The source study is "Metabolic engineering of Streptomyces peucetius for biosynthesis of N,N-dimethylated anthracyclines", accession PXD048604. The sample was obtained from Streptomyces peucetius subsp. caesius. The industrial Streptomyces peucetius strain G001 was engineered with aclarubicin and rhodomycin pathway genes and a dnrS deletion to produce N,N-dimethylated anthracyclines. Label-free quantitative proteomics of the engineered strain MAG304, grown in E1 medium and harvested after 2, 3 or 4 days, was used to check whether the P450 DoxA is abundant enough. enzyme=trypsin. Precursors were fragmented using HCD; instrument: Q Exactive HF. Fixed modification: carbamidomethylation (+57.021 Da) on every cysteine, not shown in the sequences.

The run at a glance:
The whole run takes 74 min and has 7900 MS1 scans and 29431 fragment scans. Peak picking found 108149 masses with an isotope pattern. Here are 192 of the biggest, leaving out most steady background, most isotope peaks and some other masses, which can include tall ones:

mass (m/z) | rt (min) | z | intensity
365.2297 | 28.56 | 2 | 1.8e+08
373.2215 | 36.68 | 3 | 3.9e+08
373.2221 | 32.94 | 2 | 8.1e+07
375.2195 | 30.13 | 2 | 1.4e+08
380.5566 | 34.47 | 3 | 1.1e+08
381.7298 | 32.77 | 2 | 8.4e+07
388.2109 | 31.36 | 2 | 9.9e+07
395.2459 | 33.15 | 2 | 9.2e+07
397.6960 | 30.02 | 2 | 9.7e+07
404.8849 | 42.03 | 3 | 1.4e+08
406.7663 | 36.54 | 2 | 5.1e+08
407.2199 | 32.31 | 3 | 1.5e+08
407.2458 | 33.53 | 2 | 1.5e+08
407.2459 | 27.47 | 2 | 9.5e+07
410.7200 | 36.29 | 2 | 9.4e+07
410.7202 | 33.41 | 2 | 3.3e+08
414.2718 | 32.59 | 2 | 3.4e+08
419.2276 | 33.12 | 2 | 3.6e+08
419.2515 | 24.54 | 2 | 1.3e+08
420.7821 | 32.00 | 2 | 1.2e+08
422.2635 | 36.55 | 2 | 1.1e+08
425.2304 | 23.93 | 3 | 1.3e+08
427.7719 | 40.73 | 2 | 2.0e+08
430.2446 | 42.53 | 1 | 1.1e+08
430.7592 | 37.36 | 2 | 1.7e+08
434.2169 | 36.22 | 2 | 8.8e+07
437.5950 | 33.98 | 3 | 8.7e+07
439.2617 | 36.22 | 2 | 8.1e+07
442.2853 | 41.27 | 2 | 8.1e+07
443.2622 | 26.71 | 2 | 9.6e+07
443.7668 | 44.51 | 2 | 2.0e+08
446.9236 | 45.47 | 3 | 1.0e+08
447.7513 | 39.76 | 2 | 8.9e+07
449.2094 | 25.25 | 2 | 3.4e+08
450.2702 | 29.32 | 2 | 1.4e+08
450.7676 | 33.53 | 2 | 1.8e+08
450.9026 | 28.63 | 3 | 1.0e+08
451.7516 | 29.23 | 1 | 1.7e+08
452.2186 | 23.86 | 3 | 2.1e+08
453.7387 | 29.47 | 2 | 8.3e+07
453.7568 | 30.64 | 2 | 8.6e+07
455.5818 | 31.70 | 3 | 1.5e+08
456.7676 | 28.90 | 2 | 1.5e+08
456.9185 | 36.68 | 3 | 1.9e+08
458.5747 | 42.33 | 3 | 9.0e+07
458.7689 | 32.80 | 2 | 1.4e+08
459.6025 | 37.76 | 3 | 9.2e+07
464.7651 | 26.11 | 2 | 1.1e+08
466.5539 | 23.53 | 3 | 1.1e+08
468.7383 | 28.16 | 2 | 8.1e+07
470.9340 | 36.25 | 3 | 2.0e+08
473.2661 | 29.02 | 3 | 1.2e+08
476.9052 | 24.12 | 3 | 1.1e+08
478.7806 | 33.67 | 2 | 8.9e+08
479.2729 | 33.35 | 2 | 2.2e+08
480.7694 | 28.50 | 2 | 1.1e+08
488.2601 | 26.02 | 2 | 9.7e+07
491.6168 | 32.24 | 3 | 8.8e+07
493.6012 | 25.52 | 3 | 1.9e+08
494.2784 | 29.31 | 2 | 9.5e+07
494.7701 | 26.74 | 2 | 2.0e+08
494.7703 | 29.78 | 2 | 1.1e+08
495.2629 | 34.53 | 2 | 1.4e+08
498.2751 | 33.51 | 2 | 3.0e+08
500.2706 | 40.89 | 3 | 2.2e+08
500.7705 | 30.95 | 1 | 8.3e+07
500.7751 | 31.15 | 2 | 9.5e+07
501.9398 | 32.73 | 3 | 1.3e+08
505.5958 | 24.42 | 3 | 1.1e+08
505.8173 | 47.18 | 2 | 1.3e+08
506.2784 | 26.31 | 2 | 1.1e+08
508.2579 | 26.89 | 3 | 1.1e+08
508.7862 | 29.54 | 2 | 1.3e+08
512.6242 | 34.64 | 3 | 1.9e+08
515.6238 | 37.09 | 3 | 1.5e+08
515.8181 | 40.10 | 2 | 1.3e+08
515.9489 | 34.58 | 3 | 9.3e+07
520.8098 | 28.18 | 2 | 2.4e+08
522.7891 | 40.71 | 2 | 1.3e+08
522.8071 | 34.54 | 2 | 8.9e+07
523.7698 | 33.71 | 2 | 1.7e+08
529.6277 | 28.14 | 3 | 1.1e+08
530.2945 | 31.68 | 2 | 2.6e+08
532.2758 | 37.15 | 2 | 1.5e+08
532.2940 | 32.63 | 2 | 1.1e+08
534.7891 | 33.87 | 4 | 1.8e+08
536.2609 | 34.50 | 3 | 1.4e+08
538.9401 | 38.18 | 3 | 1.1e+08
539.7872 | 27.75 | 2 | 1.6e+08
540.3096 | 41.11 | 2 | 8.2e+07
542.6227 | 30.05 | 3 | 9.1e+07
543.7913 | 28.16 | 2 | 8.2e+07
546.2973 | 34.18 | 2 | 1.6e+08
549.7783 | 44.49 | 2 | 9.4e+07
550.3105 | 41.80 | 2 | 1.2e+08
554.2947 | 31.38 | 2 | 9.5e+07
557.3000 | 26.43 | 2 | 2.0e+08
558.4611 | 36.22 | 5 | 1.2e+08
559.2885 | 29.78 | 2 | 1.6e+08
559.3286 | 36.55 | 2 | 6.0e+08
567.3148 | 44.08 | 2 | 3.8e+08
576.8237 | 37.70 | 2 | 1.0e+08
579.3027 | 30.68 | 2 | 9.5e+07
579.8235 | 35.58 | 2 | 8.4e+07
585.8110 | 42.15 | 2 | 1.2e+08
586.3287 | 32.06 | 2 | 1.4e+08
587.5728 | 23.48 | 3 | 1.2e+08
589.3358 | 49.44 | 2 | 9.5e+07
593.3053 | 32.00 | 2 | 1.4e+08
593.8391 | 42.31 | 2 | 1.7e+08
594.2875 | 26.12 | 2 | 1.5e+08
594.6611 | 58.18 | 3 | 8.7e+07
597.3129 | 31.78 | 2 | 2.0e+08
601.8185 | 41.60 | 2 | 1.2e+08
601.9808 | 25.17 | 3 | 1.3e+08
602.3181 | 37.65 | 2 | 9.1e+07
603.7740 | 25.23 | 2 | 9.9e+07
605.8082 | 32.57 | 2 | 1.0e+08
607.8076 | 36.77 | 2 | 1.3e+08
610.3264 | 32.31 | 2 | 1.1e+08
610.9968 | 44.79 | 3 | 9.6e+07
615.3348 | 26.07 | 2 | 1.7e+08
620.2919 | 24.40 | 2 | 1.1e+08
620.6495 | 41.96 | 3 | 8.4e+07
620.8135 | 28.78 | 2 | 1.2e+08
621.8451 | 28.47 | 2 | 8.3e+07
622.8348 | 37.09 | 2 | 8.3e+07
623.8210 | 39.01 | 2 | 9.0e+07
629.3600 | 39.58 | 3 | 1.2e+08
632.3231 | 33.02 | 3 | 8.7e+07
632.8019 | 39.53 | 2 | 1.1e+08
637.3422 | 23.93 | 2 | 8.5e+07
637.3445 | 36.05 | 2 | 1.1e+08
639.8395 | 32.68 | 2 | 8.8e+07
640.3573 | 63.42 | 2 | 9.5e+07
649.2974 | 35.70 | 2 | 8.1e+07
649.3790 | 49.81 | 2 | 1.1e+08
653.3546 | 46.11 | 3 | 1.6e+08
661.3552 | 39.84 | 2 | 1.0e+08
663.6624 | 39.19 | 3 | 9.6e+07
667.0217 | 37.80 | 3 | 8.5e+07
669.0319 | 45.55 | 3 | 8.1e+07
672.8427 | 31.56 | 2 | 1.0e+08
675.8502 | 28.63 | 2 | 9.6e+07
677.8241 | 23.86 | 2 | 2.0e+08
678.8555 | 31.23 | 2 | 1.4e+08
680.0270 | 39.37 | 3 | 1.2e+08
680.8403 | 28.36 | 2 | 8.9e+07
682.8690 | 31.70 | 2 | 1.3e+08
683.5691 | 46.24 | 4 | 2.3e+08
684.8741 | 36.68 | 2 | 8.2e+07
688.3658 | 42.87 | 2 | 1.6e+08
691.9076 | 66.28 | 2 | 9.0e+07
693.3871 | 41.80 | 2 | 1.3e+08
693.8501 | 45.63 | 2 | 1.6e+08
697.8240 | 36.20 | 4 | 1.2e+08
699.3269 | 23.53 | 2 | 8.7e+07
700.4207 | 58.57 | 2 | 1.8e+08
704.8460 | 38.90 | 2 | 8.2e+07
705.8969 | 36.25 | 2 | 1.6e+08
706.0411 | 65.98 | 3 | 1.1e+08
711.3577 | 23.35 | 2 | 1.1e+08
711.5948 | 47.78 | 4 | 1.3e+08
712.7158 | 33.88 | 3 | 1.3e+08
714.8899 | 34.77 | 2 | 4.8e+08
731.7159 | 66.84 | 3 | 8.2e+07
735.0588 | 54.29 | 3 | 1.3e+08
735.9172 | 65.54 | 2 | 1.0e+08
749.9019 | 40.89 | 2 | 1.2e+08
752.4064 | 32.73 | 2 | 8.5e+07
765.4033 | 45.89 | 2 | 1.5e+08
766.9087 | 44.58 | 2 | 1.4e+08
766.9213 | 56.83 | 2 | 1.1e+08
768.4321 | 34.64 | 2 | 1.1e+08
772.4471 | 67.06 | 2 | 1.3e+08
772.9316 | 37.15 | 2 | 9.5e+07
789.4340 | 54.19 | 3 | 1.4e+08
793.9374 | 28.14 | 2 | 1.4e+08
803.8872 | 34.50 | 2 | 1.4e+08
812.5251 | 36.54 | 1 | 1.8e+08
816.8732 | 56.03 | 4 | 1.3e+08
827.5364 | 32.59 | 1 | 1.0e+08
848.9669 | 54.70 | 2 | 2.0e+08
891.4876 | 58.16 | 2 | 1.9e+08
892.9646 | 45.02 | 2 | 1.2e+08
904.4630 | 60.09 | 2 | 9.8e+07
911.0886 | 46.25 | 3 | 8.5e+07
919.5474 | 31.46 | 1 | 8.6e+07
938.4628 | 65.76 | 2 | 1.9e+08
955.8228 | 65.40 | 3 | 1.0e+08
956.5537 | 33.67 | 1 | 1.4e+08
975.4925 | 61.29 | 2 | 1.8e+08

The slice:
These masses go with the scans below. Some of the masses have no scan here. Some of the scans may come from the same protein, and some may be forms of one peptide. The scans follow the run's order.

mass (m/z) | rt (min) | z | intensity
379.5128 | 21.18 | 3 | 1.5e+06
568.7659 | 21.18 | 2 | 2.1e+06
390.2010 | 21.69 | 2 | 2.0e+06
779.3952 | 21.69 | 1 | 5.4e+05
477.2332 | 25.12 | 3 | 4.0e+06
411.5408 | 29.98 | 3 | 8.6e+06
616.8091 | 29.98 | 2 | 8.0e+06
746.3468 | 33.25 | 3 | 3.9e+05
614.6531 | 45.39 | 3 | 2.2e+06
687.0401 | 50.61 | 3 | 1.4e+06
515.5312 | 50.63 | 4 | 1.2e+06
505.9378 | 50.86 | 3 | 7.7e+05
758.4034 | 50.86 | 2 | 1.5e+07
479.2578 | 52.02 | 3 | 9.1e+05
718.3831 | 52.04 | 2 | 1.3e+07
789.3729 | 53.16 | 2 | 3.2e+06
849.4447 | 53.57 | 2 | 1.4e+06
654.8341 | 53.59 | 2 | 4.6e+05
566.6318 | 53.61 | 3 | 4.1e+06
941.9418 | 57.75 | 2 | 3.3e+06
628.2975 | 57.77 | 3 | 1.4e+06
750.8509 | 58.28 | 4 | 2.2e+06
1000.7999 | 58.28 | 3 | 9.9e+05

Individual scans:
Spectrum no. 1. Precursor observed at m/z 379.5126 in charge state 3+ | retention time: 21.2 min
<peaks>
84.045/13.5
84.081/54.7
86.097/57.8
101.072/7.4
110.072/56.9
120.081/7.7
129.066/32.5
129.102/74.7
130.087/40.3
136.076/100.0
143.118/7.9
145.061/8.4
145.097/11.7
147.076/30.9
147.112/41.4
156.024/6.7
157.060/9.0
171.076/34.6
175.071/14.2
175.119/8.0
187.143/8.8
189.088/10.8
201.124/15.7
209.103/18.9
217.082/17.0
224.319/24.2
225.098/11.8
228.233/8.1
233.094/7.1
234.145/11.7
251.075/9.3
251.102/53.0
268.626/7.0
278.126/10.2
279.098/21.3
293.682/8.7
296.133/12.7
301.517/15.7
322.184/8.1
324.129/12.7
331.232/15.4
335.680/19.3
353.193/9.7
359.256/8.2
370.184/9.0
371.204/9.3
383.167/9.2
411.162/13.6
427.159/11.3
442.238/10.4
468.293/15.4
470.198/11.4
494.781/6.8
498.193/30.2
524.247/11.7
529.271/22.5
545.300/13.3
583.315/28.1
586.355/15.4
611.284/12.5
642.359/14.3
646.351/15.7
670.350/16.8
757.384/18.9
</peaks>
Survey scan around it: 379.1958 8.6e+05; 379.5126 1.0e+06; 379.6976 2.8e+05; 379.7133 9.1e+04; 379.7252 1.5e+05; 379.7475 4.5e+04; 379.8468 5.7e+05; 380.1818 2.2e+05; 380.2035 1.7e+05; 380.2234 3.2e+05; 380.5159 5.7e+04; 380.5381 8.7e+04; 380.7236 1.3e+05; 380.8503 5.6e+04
Likeliest peptide: TDYDLSAHSK (confidence 99%)
Interpreted peaks: 136.08 Imm-Y, 129.10 y1-H2O, 86.10 Imm-L/I, 110.07 Imm-H, 84.08 Imm-K-NH3, 147.11 y1, 130.09 y1-NH3, 529.27 y5, 757.38 y7, 217.08 b2, 642.36 y6, 296.13 SAH internal, 234.15 y2, 189.09 a2, 442.24 y4, 278.13 SAH-H2O internal, 353.19 y3-H2O, 371.20 y3, 383.17 SAHS internal, 370.18 y7-H2O(2+)

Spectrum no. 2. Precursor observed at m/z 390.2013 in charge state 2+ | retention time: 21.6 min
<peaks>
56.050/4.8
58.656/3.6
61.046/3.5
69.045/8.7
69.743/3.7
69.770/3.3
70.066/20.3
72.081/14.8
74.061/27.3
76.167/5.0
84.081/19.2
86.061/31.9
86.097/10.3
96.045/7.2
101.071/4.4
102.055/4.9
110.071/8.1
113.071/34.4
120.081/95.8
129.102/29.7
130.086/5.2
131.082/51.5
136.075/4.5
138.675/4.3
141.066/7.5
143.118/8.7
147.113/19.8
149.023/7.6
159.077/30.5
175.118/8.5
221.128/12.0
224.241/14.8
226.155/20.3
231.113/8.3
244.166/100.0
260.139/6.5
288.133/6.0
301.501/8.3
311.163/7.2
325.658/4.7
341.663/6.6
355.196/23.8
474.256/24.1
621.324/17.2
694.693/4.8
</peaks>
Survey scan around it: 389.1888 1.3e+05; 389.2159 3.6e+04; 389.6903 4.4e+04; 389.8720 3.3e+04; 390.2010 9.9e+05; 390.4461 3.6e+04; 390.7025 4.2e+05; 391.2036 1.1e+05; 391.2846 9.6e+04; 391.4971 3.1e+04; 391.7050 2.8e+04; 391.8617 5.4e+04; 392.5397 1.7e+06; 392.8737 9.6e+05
Likeliest peptide: GTFTEPK (confidence 95%)
Interpreted peaks: 244.17 y2, 120.08 Imm-F, 131.08 a2, 159.08 b2, 129.10 y1-H2O, 74.06 Imm-T, 474.26 y4, 355.20 y3-H2O, 226.16 y2-H2O, 70.07 Imm-P, 147.11 y1, 84.08 Imm-K-NH3, 621.32 y5, 141.07 b2-H2O, 311.16 y5(2+), 288.13 b3-H2O, 130.09 y1-NH3, 102.06 Imm-E

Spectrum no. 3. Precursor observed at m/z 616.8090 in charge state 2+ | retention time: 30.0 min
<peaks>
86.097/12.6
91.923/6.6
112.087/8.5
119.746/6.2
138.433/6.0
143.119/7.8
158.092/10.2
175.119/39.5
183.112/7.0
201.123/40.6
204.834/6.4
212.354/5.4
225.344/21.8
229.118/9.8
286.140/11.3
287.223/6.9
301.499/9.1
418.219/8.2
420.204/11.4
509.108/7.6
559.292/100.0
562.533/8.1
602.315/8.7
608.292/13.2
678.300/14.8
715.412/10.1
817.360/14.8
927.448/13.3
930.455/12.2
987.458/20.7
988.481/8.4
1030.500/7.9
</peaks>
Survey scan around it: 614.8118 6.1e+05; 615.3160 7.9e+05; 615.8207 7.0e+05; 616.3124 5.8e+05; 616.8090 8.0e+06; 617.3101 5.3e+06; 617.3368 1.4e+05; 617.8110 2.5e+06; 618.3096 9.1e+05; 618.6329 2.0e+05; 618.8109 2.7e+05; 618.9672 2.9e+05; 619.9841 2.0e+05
Likeliest peptide: DLGLREENMR (confidence 99%)
Interpreted peaks: 559.29 y9(2+), 201.12 a2, 175.12 y1, 987.46 y8-NH3, 817.36 y6-NH3, 927.45 b8, 608.29 precursor-NH3(2+), 86.10 Imm-L/I, 930.46 y7-NH3, 420.20 y3, 286.14 b3, 158.09 y1-NH3, 229.12 b2, 112.09 Imm-R-NH3

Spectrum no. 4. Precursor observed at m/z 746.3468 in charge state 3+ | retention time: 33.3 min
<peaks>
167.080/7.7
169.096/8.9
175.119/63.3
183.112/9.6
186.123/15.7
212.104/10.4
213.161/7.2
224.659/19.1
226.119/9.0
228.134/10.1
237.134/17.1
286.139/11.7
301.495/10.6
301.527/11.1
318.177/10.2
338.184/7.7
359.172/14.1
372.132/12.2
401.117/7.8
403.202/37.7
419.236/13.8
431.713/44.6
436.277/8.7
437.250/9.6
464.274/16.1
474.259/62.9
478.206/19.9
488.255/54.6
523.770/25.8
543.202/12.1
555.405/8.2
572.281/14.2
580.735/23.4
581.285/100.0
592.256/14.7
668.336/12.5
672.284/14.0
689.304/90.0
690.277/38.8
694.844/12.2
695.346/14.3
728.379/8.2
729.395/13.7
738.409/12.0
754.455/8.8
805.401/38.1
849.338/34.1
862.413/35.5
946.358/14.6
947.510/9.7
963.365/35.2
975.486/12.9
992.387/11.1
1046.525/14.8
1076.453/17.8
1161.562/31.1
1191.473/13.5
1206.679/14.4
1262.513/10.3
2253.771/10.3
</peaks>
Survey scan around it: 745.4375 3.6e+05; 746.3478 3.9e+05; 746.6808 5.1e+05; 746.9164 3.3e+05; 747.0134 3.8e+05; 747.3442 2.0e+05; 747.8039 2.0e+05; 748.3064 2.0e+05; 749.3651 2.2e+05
Likeliest peptide: HGRLPEN[Deamidated]GLADLNCPNCGNK (confidence 95%)
Interpreted peaks: 581.29 b11(2+), 689.30 y6, 488.26 b9(2+), 431.71 b8(2+), 805.40 b7, 403.20 b7(2+), 862.41 b8, 963.37 y8, 849.34 y7, 1161.56 b11, 523.77 b10(2+), 478.21 y4, 1076.45 y9, 464.27 b4, 1046.53 b10, 592.26 y5, 946.36 y8-NH3, 695.35 b13(2+) M+1, 572.28 b11-H2O(2+), 672.28 y6-NH3, 1191.47 y10, 975.49 b9, 372.13 NCP internal, 694.84 b13(2+), 286.14 N[Deamidated]GL internal, 212.10 PN internal, 1262.51 y11, 318.18 y3, 228.13 LN internal, 436.28 a4

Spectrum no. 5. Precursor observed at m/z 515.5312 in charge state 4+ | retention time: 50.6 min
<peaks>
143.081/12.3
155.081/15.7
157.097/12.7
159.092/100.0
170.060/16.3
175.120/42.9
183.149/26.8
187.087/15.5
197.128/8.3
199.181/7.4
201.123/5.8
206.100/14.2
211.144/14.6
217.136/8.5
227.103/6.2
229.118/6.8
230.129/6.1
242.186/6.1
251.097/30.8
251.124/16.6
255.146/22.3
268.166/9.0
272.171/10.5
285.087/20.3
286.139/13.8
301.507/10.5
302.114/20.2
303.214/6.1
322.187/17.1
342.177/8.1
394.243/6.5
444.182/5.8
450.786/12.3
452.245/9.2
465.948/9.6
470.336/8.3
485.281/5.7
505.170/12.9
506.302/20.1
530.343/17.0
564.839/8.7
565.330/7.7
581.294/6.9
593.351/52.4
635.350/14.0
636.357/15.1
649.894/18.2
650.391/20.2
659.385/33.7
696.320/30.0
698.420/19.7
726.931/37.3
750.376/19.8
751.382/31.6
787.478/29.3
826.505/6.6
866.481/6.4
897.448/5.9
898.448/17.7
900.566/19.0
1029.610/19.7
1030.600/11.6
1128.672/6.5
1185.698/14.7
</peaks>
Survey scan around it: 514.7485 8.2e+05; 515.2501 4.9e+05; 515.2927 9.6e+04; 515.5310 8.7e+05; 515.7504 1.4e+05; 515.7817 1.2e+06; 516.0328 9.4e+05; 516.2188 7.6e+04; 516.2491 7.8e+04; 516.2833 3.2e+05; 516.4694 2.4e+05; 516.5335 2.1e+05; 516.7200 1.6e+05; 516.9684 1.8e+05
Likeliest peptide: AAWDYGPLGVELKENIKR (confidence 99%)
Interpreted peaks: 159.09 Imm-W, 593.35 y10(2+), 175.12 y1, 726.93 y13(2+), 659.39 y5, 787.48 y6, 183.15 PL-CO internal, 650.39 y11(2+) M+1, 302.11 WD internal, 506.30 y8-H2O(2+), 698.42 y12(2+), 1029.61 y8, 900.57 y7, 649.89 y11(2+), 530.34 y4, 155.08 GP internal, 1185.70 y10, 211.14 PL internal, 286.14 GVE internal, 157.10 GV internal, 143.08 b2, 450.79 y7(2+), 465.95 y12(3+), 268.17 GPL internal, 564.84 y9(2+), 229.12 VE internal, 394.24 y6(2+), 1128.67 y9, 303.21 y2, 242.19 LK internal, 444.18 b4, 201.12 VE-CO internal

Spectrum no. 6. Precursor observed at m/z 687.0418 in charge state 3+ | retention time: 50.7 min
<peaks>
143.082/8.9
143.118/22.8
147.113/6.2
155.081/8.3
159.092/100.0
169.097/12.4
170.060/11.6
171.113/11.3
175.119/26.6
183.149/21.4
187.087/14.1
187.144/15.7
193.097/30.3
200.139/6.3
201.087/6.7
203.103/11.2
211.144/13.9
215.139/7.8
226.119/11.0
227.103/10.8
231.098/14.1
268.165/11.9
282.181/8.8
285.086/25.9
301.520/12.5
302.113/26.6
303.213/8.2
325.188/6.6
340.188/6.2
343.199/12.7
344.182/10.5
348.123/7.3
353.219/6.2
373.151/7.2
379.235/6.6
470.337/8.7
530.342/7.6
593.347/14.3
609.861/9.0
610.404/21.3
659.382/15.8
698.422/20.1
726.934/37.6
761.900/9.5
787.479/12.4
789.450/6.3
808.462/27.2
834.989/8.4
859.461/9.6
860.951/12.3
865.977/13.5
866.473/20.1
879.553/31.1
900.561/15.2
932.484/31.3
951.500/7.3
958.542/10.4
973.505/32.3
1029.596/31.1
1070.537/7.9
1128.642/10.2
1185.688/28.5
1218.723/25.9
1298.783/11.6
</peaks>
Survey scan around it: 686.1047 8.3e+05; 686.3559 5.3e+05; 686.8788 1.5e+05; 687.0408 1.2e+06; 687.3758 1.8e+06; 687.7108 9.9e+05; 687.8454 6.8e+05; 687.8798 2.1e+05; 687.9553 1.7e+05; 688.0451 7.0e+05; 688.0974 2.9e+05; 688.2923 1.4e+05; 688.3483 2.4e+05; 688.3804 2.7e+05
Same neutral mass as scan 5, at another charge and at about the same time. Recurring here: that scan's y5, y6, y7, y8, y10, y10(2+), y12(2+) and y13(2+).
Likeliest peptide: AAWDYGPLGVELKENIKR (confidence 99%)
Interpreted peaks: 159.09 Imm-W, 726.93 y13(2+), 1029.60 y8, 1185.69 y10, 808.46 y14(2+), 175.12 y1, 698.42 y12(2+), 866.47 y15(2+) M+1, 659.38 y5, 900.56 y7, 593.35 y10(2+), 865.98 y15(2+), 787.48 y6, 268.17 GPL internal, 1298.78 y11, 143.08 b2, 303.21 y2, 530.34 y4, 373.15 AWD internal, 325.19 GPLG internal, 200.14 y3-NH3(2+)

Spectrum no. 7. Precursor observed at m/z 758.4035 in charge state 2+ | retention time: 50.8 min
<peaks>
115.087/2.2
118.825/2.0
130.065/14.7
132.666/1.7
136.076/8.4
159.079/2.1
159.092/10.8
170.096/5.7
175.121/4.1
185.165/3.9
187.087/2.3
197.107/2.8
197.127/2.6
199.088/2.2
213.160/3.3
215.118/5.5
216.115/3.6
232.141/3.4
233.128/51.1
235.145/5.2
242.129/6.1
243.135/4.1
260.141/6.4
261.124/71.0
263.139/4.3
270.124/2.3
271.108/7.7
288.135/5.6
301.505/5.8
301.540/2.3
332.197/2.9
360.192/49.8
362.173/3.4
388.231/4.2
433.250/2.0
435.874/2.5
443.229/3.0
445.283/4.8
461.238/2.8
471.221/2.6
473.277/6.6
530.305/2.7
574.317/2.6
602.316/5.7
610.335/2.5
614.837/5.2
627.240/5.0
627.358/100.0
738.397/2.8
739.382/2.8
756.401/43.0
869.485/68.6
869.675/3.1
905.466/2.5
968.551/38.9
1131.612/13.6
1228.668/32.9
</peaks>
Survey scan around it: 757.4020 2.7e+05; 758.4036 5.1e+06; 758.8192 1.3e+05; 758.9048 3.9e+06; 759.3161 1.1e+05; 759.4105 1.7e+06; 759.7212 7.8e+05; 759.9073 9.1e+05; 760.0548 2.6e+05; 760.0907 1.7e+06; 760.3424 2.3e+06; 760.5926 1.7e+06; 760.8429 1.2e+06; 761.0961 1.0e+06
Likeliest peptide: WTPYVIEPAAGVGR (confidence 99%)
Interpreted peaks: 627.36 y7, 261.12 PY internal, 869.49 y9, 233.13 PY-CO internal, 360.19 PYV internal, 756.40 y8, 968.55 y10, 1228.67 y12, 1131.61 y11, 159.09 Imm-W, 136.08 Imm-Y, 473.28 PYVI internal, 260.14 a2, 602.32 PYVIE internal, 288.14 b2, 215.12 y2-NH3, 614.84 y12(2+), 235.15 YV-CO internal, 263.14 YV internal, 388.23 y4, 175.12 y1, 243.14 IE internal, 185.17 VI-CO internal, 232.14 y2, 362.17 TPY internal, 213.16 VI internal, 738.40 y8-H2O, 739.38 y8-NH3, 461.24 TPYV internal, 530.31 y6, 610.34 y7-NH3, 270.12 b2-H2O

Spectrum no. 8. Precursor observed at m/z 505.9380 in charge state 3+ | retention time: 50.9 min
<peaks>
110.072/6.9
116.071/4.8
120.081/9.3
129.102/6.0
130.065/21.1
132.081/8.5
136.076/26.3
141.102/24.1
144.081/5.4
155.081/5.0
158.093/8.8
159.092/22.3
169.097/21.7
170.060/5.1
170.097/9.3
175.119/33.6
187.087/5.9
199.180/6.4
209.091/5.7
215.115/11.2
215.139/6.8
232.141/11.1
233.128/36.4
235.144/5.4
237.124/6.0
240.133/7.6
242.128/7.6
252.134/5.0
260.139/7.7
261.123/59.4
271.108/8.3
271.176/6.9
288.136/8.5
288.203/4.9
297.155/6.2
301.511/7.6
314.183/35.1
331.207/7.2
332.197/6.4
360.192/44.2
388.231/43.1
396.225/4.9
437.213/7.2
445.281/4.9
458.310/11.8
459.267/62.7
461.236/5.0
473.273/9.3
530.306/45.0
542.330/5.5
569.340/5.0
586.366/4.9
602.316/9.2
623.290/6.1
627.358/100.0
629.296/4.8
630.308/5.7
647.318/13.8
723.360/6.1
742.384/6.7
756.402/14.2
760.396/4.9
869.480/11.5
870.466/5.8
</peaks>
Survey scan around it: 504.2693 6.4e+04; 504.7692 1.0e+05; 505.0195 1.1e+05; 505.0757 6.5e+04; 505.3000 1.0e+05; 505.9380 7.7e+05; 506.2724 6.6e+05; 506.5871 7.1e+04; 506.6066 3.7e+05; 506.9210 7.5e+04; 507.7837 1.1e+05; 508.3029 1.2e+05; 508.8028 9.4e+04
Same neutral mass as scan 7, in a different charge state and at about the same time. Recurring here: that scan's b2, y1, y2, y4, y6, y7, y8 and y9.
Likeliest peptide: WTPYVIEPAAGVGR (confidence 99%)
Interpreted peaks: 627.36 y7, 459.27 y5, 261.12 PY internal, 530.31 y6, 360.19 PYV internal, 388.23 y4, 233.13 PY-CO internal, 314.18 y7(2+), 175.12 y1, 136.08 Imm-Y, 141.10 PA-CO internal, 159.09 Imm-W, 169.10 PA internal, 756.40 y8, 647.32 b5, 869.48 y9, 215.12 y2-NH3, 232.14 y2, 473.27 PYVI internal, 602.32 PYVIE internal, 158.09 y1-NH3, 288.14 b2, 260.14 a2, 240.13 PAA internal, 331.21 y3, 297.16 PAAG internal, 461.24 TPYV internal, 396.23 PAAGV internal

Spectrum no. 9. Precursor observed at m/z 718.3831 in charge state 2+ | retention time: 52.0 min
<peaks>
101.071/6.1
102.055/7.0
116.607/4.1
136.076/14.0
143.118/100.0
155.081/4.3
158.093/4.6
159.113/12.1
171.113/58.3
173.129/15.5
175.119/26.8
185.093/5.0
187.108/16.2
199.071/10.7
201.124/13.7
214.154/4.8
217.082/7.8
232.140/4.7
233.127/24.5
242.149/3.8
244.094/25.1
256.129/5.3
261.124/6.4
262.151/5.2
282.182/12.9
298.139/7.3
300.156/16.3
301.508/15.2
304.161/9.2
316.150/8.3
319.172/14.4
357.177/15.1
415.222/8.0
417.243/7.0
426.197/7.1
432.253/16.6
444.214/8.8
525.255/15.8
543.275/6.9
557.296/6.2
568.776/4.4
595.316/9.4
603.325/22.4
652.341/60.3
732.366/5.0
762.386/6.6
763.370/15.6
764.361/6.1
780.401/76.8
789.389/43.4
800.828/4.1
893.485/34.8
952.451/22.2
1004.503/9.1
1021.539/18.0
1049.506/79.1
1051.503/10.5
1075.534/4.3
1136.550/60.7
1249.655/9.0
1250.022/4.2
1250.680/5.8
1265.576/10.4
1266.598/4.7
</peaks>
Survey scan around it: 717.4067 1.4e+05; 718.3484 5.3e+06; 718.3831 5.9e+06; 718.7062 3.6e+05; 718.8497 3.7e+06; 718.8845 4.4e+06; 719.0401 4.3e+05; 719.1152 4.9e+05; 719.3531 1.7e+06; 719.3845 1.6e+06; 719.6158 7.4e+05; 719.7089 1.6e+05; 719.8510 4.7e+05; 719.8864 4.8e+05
Likeliest peptide: VSLDQIQGYLGSR (confidence 99%)
Interpreted peaks: 143.12 LG-CO internal, 780.40 y7, 652.34 y6, 171.11 LG internal, 893.49 y8, 175.12 y1, 244.09 DQ internal, 1021.54 y9, 432.25 y4, 187.11 b2, 763.37 y7-NH3, 173.13 SL-CO internal, 357.18 LDQ internal, 319.17 y3, 136.08 Imm-Y, 201.12 SL internal, 282.18 b3-H2O, 159.11 a2, 595.32 y5, 1004.50 b9, 1249.66 y11, 316.15 SLD internal, 415.22 b4, 298.14 SLD-H2O internal, 543.28 b5, 762.39 y7-H2O, 101.07 Imm-Q, 262.15 y2, 214.15 QI-CO internal, 158.09 y1-NH3, 242.15 QI internal

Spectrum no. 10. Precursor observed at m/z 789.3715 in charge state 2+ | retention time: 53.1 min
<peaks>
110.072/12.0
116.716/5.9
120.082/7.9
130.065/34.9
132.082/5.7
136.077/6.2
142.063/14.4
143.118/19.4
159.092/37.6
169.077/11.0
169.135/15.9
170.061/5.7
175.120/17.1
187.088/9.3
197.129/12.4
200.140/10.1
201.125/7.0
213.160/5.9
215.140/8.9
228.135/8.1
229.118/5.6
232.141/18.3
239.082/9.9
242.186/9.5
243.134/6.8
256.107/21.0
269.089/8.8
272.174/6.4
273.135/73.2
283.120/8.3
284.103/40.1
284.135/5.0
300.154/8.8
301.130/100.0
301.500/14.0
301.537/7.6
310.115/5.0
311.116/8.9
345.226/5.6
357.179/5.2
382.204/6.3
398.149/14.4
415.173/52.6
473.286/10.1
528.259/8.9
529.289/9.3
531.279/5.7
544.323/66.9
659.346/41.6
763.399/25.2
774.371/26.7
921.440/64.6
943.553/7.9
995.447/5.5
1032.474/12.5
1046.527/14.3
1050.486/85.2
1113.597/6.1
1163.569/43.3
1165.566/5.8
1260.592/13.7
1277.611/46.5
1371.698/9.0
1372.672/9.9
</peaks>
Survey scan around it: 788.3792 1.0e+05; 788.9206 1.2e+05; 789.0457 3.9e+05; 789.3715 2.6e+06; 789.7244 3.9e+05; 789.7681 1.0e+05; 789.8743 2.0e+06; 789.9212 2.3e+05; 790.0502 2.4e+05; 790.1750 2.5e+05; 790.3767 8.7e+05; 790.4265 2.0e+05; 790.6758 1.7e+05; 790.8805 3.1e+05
Likeliest peptide: NWNIEFDDAGAIGR (confidence 99%)
Interpreted peaks: 301.13 b2, 1050.49 y10, 273.14 a2, 544.32 y6, 921.44 y9, 415.17 b3, 1277.61 y12, 1163.57 y11, 659.35 y7, 284.10 b2-NH3, 159.09 Imm-W, 774.37 y8, 232.14 y2, 175.12 y1, 398.15 b3-NH3, 1260.59 y12-NH3, 1032.47 y10-H2O, 473.29 y5, 200.14 NI-CO internal, 215.14 IE-CO internal, 528.26 b4, 283.12 b2-H2O, 228.14 NI internal, 120.08 Imm-F, 243.13 IE internal, 345.23 y3, 357.18 NIE internal

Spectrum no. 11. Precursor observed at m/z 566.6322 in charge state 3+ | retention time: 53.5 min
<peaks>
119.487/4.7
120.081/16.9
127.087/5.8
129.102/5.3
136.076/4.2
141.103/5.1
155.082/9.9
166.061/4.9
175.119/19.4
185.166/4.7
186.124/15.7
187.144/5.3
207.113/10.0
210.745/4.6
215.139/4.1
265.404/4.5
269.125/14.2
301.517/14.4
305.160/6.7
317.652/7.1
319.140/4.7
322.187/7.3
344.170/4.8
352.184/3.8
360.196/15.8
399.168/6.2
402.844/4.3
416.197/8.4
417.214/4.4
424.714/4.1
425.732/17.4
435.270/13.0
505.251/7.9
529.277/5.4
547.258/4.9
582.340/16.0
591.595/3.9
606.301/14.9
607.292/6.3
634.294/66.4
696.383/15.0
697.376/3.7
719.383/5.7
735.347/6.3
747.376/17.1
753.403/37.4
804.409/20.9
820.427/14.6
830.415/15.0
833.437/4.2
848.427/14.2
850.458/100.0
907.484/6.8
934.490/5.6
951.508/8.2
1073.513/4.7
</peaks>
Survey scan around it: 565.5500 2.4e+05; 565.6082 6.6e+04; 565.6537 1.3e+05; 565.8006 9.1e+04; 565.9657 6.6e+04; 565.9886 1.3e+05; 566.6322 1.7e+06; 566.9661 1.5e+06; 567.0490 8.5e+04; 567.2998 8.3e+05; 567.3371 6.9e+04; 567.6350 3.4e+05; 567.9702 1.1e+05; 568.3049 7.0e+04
Likeliest peptide: SFRNEITPGNFIFR (confidence 99%)
Interpreted peaks: 850.46 y7, 634.29 b5, 753.40 y6, 175.12 y1, 425.73 y7(2+), 747.38 b6, 120.08 Imm-F, 582.34 y4, 696.38 y5, 830.42 b7-H2O, 606.30 a5, 820.43 a7, 269.13 PGN internal, 848.43 b7, 435.27 y3, 207.11 a2, 155.08 PG internal, 951.51 y8, 505.25 b4, 322.19 y2, 317.65 b5(2+), 305.16 y2-NH3, 127.09 PG-CO internal, 719.38 a6, 529.28 PGNFI internal, 187.14 IT-CO internal, 319.14 GNF internal, 417.21 y7-NH3(2+), 833.44 y7-NH3, 215.14 IT internal, 424.71 b7(2+)

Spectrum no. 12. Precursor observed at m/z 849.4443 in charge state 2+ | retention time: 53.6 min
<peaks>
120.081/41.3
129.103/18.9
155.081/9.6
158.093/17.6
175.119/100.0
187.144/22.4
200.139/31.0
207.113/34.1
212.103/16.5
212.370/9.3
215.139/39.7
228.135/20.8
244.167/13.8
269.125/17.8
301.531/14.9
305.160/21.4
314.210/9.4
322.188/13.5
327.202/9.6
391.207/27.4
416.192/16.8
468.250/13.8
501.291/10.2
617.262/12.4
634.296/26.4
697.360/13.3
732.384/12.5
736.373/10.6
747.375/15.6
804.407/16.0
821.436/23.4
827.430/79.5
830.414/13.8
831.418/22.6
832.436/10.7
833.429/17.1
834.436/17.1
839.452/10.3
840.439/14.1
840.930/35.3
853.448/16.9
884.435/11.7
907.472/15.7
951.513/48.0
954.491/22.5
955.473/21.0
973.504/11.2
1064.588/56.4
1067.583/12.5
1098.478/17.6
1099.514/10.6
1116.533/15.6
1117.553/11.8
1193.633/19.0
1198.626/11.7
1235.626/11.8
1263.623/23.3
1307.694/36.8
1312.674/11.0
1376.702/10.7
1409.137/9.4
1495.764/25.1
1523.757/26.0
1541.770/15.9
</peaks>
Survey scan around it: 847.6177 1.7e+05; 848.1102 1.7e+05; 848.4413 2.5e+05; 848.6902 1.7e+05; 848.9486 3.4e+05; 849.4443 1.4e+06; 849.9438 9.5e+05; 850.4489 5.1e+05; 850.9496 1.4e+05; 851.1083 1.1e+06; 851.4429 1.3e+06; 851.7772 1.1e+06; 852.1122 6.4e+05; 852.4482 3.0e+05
The same neutral mass as scan 11, at another charge and at about the same time. Recurring here: scan 11's b5, b6, y1, y2 and y8.
Likeliest peptide: SFRNEITPGNFIFR (confidence 99%)
Interpreted peaks: 175.12 y1, 1064.59 y9, 951.51 y8, 120.08 Imm-F, 215.14 IT internal, 1307.69 y11, 840.93 precursor-NH3(2+), 207.11 a2, 391.21 b3, 634.30 b5, 1523.76 b13, 1495.76 a13, 1263.62 b11, 187.14 IT-CO internal, 305.16 y2-NH3, 1193.63 y10, 269.13 PGN internal, 158.09 y1-NH3, 834.44 y7-NH3 M+1, 833.43 y7-NH3, 416.19 PGNF internal, 747.38 b6, 1116.53 b10, 840.44 precursor-H2O(2+), 830.41 b7-H2O, 322.19 y2, 732.38 y12(2+), 617.26 b5-NH3, 1235.63 a11, 1376.70 b12, 736.37 y6-NH3, 1099.51 b10-NH3, 155.08 PG internal

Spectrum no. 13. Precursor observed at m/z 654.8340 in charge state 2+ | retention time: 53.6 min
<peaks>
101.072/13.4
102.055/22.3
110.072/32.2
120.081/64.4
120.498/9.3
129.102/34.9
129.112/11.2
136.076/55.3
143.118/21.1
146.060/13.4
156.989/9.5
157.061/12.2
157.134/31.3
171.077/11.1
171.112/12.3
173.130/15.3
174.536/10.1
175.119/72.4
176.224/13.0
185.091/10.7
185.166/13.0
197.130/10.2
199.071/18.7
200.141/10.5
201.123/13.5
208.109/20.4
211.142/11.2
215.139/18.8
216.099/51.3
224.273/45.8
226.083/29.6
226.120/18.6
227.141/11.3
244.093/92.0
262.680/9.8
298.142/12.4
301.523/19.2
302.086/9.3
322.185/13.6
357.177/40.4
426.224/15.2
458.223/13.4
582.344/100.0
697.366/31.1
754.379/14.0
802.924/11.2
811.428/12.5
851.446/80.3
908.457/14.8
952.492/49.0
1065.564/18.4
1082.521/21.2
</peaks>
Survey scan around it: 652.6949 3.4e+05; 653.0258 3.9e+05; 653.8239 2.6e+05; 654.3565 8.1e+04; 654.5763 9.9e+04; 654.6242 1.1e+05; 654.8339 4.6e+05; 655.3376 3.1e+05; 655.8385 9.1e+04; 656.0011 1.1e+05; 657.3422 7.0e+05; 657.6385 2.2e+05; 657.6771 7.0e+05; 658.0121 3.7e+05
Relative to scan 11, this peptide measures about 389.22 Da lighter. Shared peaks include scan 11's y1, y2 and y4.
Likeliest peptide: NEITPGN[Deamidated]FIFR (confidence 99%)
Interpreted peaks: 582.34 y4, 244.09 b2, 851.45 y7, 175.12 y1, 120.08 Imm-F, 216.10 a2, 952.49 y8, 357.18 b3, 697.37 y5, 226.08 b2-H2O, 102.06 Imm-E, 215.14 IT internal, 1065.56 y9, 426.22 y7(2+), 754.38 y6, 322.19 y2, 458.22 b4, 129.11 Imm-R, 197.13 IT-H2O internal

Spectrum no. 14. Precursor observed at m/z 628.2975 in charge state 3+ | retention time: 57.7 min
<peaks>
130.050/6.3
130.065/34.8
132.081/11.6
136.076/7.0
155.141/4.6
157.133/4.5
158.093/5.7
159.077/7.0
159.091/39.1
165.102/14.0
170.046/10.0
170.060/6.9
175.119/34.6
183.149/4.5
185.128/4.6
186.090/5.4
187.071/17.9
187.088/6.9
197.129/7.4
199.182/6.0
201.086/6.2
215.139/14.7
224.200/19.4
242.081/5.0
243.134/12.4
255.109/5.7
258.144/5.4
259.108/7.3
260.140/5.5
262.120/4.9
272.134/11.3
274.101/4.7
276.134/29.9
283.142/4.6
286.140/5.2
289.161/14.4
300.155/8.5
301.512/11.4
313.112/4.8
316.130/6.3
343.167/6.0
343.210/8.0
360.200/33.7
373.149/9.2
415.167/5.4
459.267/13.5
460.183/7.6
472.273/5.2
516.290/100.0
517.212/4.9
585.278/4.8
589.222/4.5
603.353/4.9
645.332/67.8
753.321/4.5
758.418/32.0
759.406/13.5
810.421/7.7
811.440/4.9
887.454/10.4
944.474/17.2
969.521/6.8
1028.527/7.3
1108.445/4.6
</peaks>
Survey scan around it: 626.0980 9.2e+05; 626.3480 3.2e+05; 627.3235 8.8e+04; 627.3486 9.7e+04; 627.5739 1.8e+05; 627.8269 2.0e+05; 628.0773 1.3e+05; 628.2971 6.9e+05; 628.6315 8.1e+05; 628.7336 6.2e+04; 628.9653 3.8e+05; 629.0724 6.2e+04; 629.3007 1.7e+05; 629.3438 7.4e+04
Likeliest peptide: FQFGGSEWGELEGVANR (confidence 99%)
Interpreted peaks: 516.29 y5, 645.33 y6, 159.09 Imm-W, 175.12 y1, 360.20 y3, 758.42 y7, 276.13 b2, 187.07 GE internal, 944.47 y9, 215.14 EL-CO internal, 289.16 y2, 459.27 y4, 243.13 EL internal, 272.13 y2-NH3, 887.45 y8, 373.15 EWG internal, 300.16 GEL internal, 460.18 GSEW internal, 259.11 b2-NH3, 159.08 GE-CO internal, 316.13 EW internal, 343.17 y3-NH3, 158.09 y1-NH3, 286.14 EGV internal, 262.12 FGG internal, 1108.45 b10-NH3, 753.32 b7

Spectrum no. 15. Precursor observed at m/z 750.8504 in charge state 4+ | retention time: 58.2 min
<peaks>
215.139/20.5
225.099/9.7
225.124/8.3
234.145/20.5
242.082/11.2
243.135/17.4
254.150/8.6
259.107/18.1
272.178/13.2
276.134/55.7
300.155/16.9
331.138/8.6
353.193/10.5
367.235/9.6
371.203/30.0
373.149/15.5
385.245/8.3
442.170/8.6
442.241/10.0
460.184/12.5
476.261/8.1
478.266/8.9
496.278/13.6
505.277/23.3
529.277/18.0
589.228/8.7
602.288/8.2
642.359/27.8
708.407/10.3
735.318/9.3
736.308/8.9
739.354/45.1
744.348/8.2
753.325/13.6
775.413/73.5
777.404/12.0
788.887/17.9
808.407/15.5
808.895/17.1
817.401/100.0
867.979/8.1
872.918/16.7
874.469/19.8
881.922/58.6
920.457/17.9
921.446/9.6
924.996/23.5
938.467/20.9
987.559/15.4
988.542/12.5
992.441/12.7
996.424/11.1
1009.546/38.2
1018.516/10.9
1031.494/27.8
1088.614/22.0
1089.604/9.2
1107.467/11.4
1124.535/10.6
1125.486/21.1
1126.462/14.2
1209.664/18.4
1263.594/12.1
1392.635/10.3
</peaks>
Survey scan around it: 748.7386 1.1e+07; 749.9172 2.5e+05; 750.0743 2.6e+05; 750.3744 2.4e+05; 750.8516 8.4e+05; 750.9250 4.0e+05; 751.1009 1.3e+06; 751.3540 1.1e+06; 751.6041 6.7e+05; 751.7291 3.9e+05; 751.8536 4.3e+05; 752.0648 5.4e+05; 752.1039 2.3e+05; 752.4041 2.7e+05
Compared with scan 1, the neutral mass is about 1863.86 Da heavier. Recurring here: that scan's y2, y3, y4, y5 and y6.
Likeliest peptide: FQFGGSEWGELEGVANRTDYDLSAHSK (confidence 99%)
Interpreted peaks: 817.40 y15(2+), 881.92 y16(2+), 276.13 b2, 739.35 y13(2+), 371.20 y3, 1031.49 y19(2+), 642.36 y6, 938.47 y17(2+), 234.15 y2, 259.11 b2-NH3, 529.28 y5, 920.46 y8, 788.89 y14(2+), 808.90 y15-NH3(2+), 872.92 y16-H2O(2+), 373.15 EWG internal, 753.33 b7, 460.18 GSEW internal, 1107.47 b10-H2O, 996.42 b9, 1124.54 y20(2+), 353.19 y3-H2O, 442.24 y4, 225.10 HS internal, 735.32 b7-H2O
Probably co-isolated: ELGITLVPYSPVGR [z=2] - 243.14 b2, 300.16 b3, 775.41 y7, 987.56 y9, 1088.61 y10

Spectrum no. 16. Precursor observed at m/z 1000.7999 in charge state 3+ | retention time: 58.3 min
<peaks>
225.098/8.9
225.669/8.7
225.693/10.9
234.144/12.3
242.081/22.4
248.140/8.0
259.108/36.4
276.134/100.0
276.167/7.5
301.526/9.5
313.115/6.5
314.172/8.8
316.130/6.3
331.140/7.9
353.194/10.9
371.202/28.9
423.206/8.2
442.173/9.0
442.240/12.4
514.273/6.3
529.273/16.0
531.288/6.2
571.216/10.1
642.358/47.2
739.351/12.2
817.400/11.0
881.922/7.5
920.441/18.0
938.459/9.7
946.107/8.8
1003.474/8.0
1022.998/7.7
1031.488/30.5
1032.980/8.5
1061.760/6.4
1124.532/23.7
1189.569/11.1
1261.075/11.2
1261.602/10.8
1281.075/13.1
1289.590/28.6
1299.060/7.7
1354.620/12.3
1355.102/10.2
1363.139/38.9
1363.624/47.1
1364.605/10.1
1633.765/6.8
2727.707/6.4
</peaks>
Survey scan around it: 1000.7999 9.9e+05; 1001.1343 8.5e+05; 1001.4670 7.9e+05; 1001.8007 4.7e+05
Same neutral mass as scan 15, at another charge and at about the same time. The peaks in common include that scan's y6, y8, y13(2+), y15(2+), y16(2+), y17(2+), y19(2+) and y20(2+).
Likeliest peptide: FQFGGSEWGELEGVANRTDYDLSAHSK (confidence 99%)
Interpreted peaks: 276.13 b2, 642.36 y6, 1363.14 y25(2+), 259.11 b2-NH3, 1031.49 y19(2+), 371.20 y3, 1289.59 y24(2+), 1124.53 y20(2+), 920.44 y8, 529.27 y5, 1281.08 y24-NH3(2+), 442.24 y4, 1354.62 y25-NH3(2+), 234.14 y2, 739.35 y13(2+), 1261.08 y23(2+), 817.40 y15(2+), 353.19 y3-H2O, 938.46 y17(2+), 225.10 HS internal, 423.21 b3, 248.14 a2, 1023.00 y19-NH3(2+), 881.92 y16(2+), 1633.77 y15, 316.13 EW internal

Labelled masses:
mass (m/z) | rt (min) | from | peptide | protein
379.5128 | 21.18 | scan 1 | TDYDLSAHSK | glyQS
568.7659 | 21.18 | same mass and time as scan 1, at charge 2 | TDYDLSAHSK | glyQS
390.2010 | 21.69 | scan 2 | GTFTEPK | glyQS
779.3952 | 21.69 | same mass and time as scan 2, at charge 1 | GTFTEPK | glyQS
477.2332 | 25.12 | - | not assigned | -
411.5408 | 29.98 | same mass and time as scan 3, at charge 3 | DLGLREENMR | glyQS
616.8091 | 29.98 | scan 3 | DLGLREENMR | glyQS
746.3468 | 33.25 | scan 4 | HGRLPEN[Deamidated]GLADLNCPNCGNK | glyQS
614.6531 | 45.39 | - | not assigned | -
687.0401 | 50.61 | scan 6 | AAWDYGPLGVELKENIKR | glyQS
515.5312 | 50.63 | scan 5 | AAWDYGPLGVELKENIKR | glyQS
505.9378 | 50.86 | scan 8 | WTPYVIEPAAGVGR | glyQS
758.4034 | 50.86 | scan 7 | WTPYVIEPAAGVGR | glyQS
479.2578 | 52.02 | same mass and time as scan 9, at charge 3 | VSLDQIQGYLGSR | glyQS
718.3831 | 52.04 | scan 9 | VSLDQIQGYLGSR | glyQS
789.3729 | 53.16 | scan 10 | NWNIEFDDAGAIGR | glyQS
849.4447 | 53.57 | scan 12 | SFRNEITPGNFIFR | glyQS
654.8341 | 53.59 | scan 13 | NEITPGN[Deamidated]FIFR | glyQS
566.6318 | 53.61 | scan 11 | SFRNEITPGNFIFR | glyQS
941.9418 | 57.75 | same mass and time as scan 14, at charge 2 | FQFGGSEWGELEGVANR | glyQS
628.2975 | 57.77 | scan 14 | FQFGGSEWGELEGVANR | glyQS
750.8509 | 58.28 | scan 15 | FQFGGSEWGELEGVANRTDYDLSAHSK | glyQS
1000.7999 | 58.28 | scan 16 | FQFGGSEWGELEGVANRTDYDLSAHSK | glyQS

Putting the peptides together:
- Scans 1, 2, 3, 4, 5, 6, 7, 8, 9, 10, 11, 12, 13, 14, 15 and 16: 12 peptides of Glycine--tRNA ligase (glyQS, A0ABY6I847). These scans cover residues 31-48, 111-137, 192-205, 240-249, 272-298, 315-328, 392-405 and 444-456 of its 460 residues.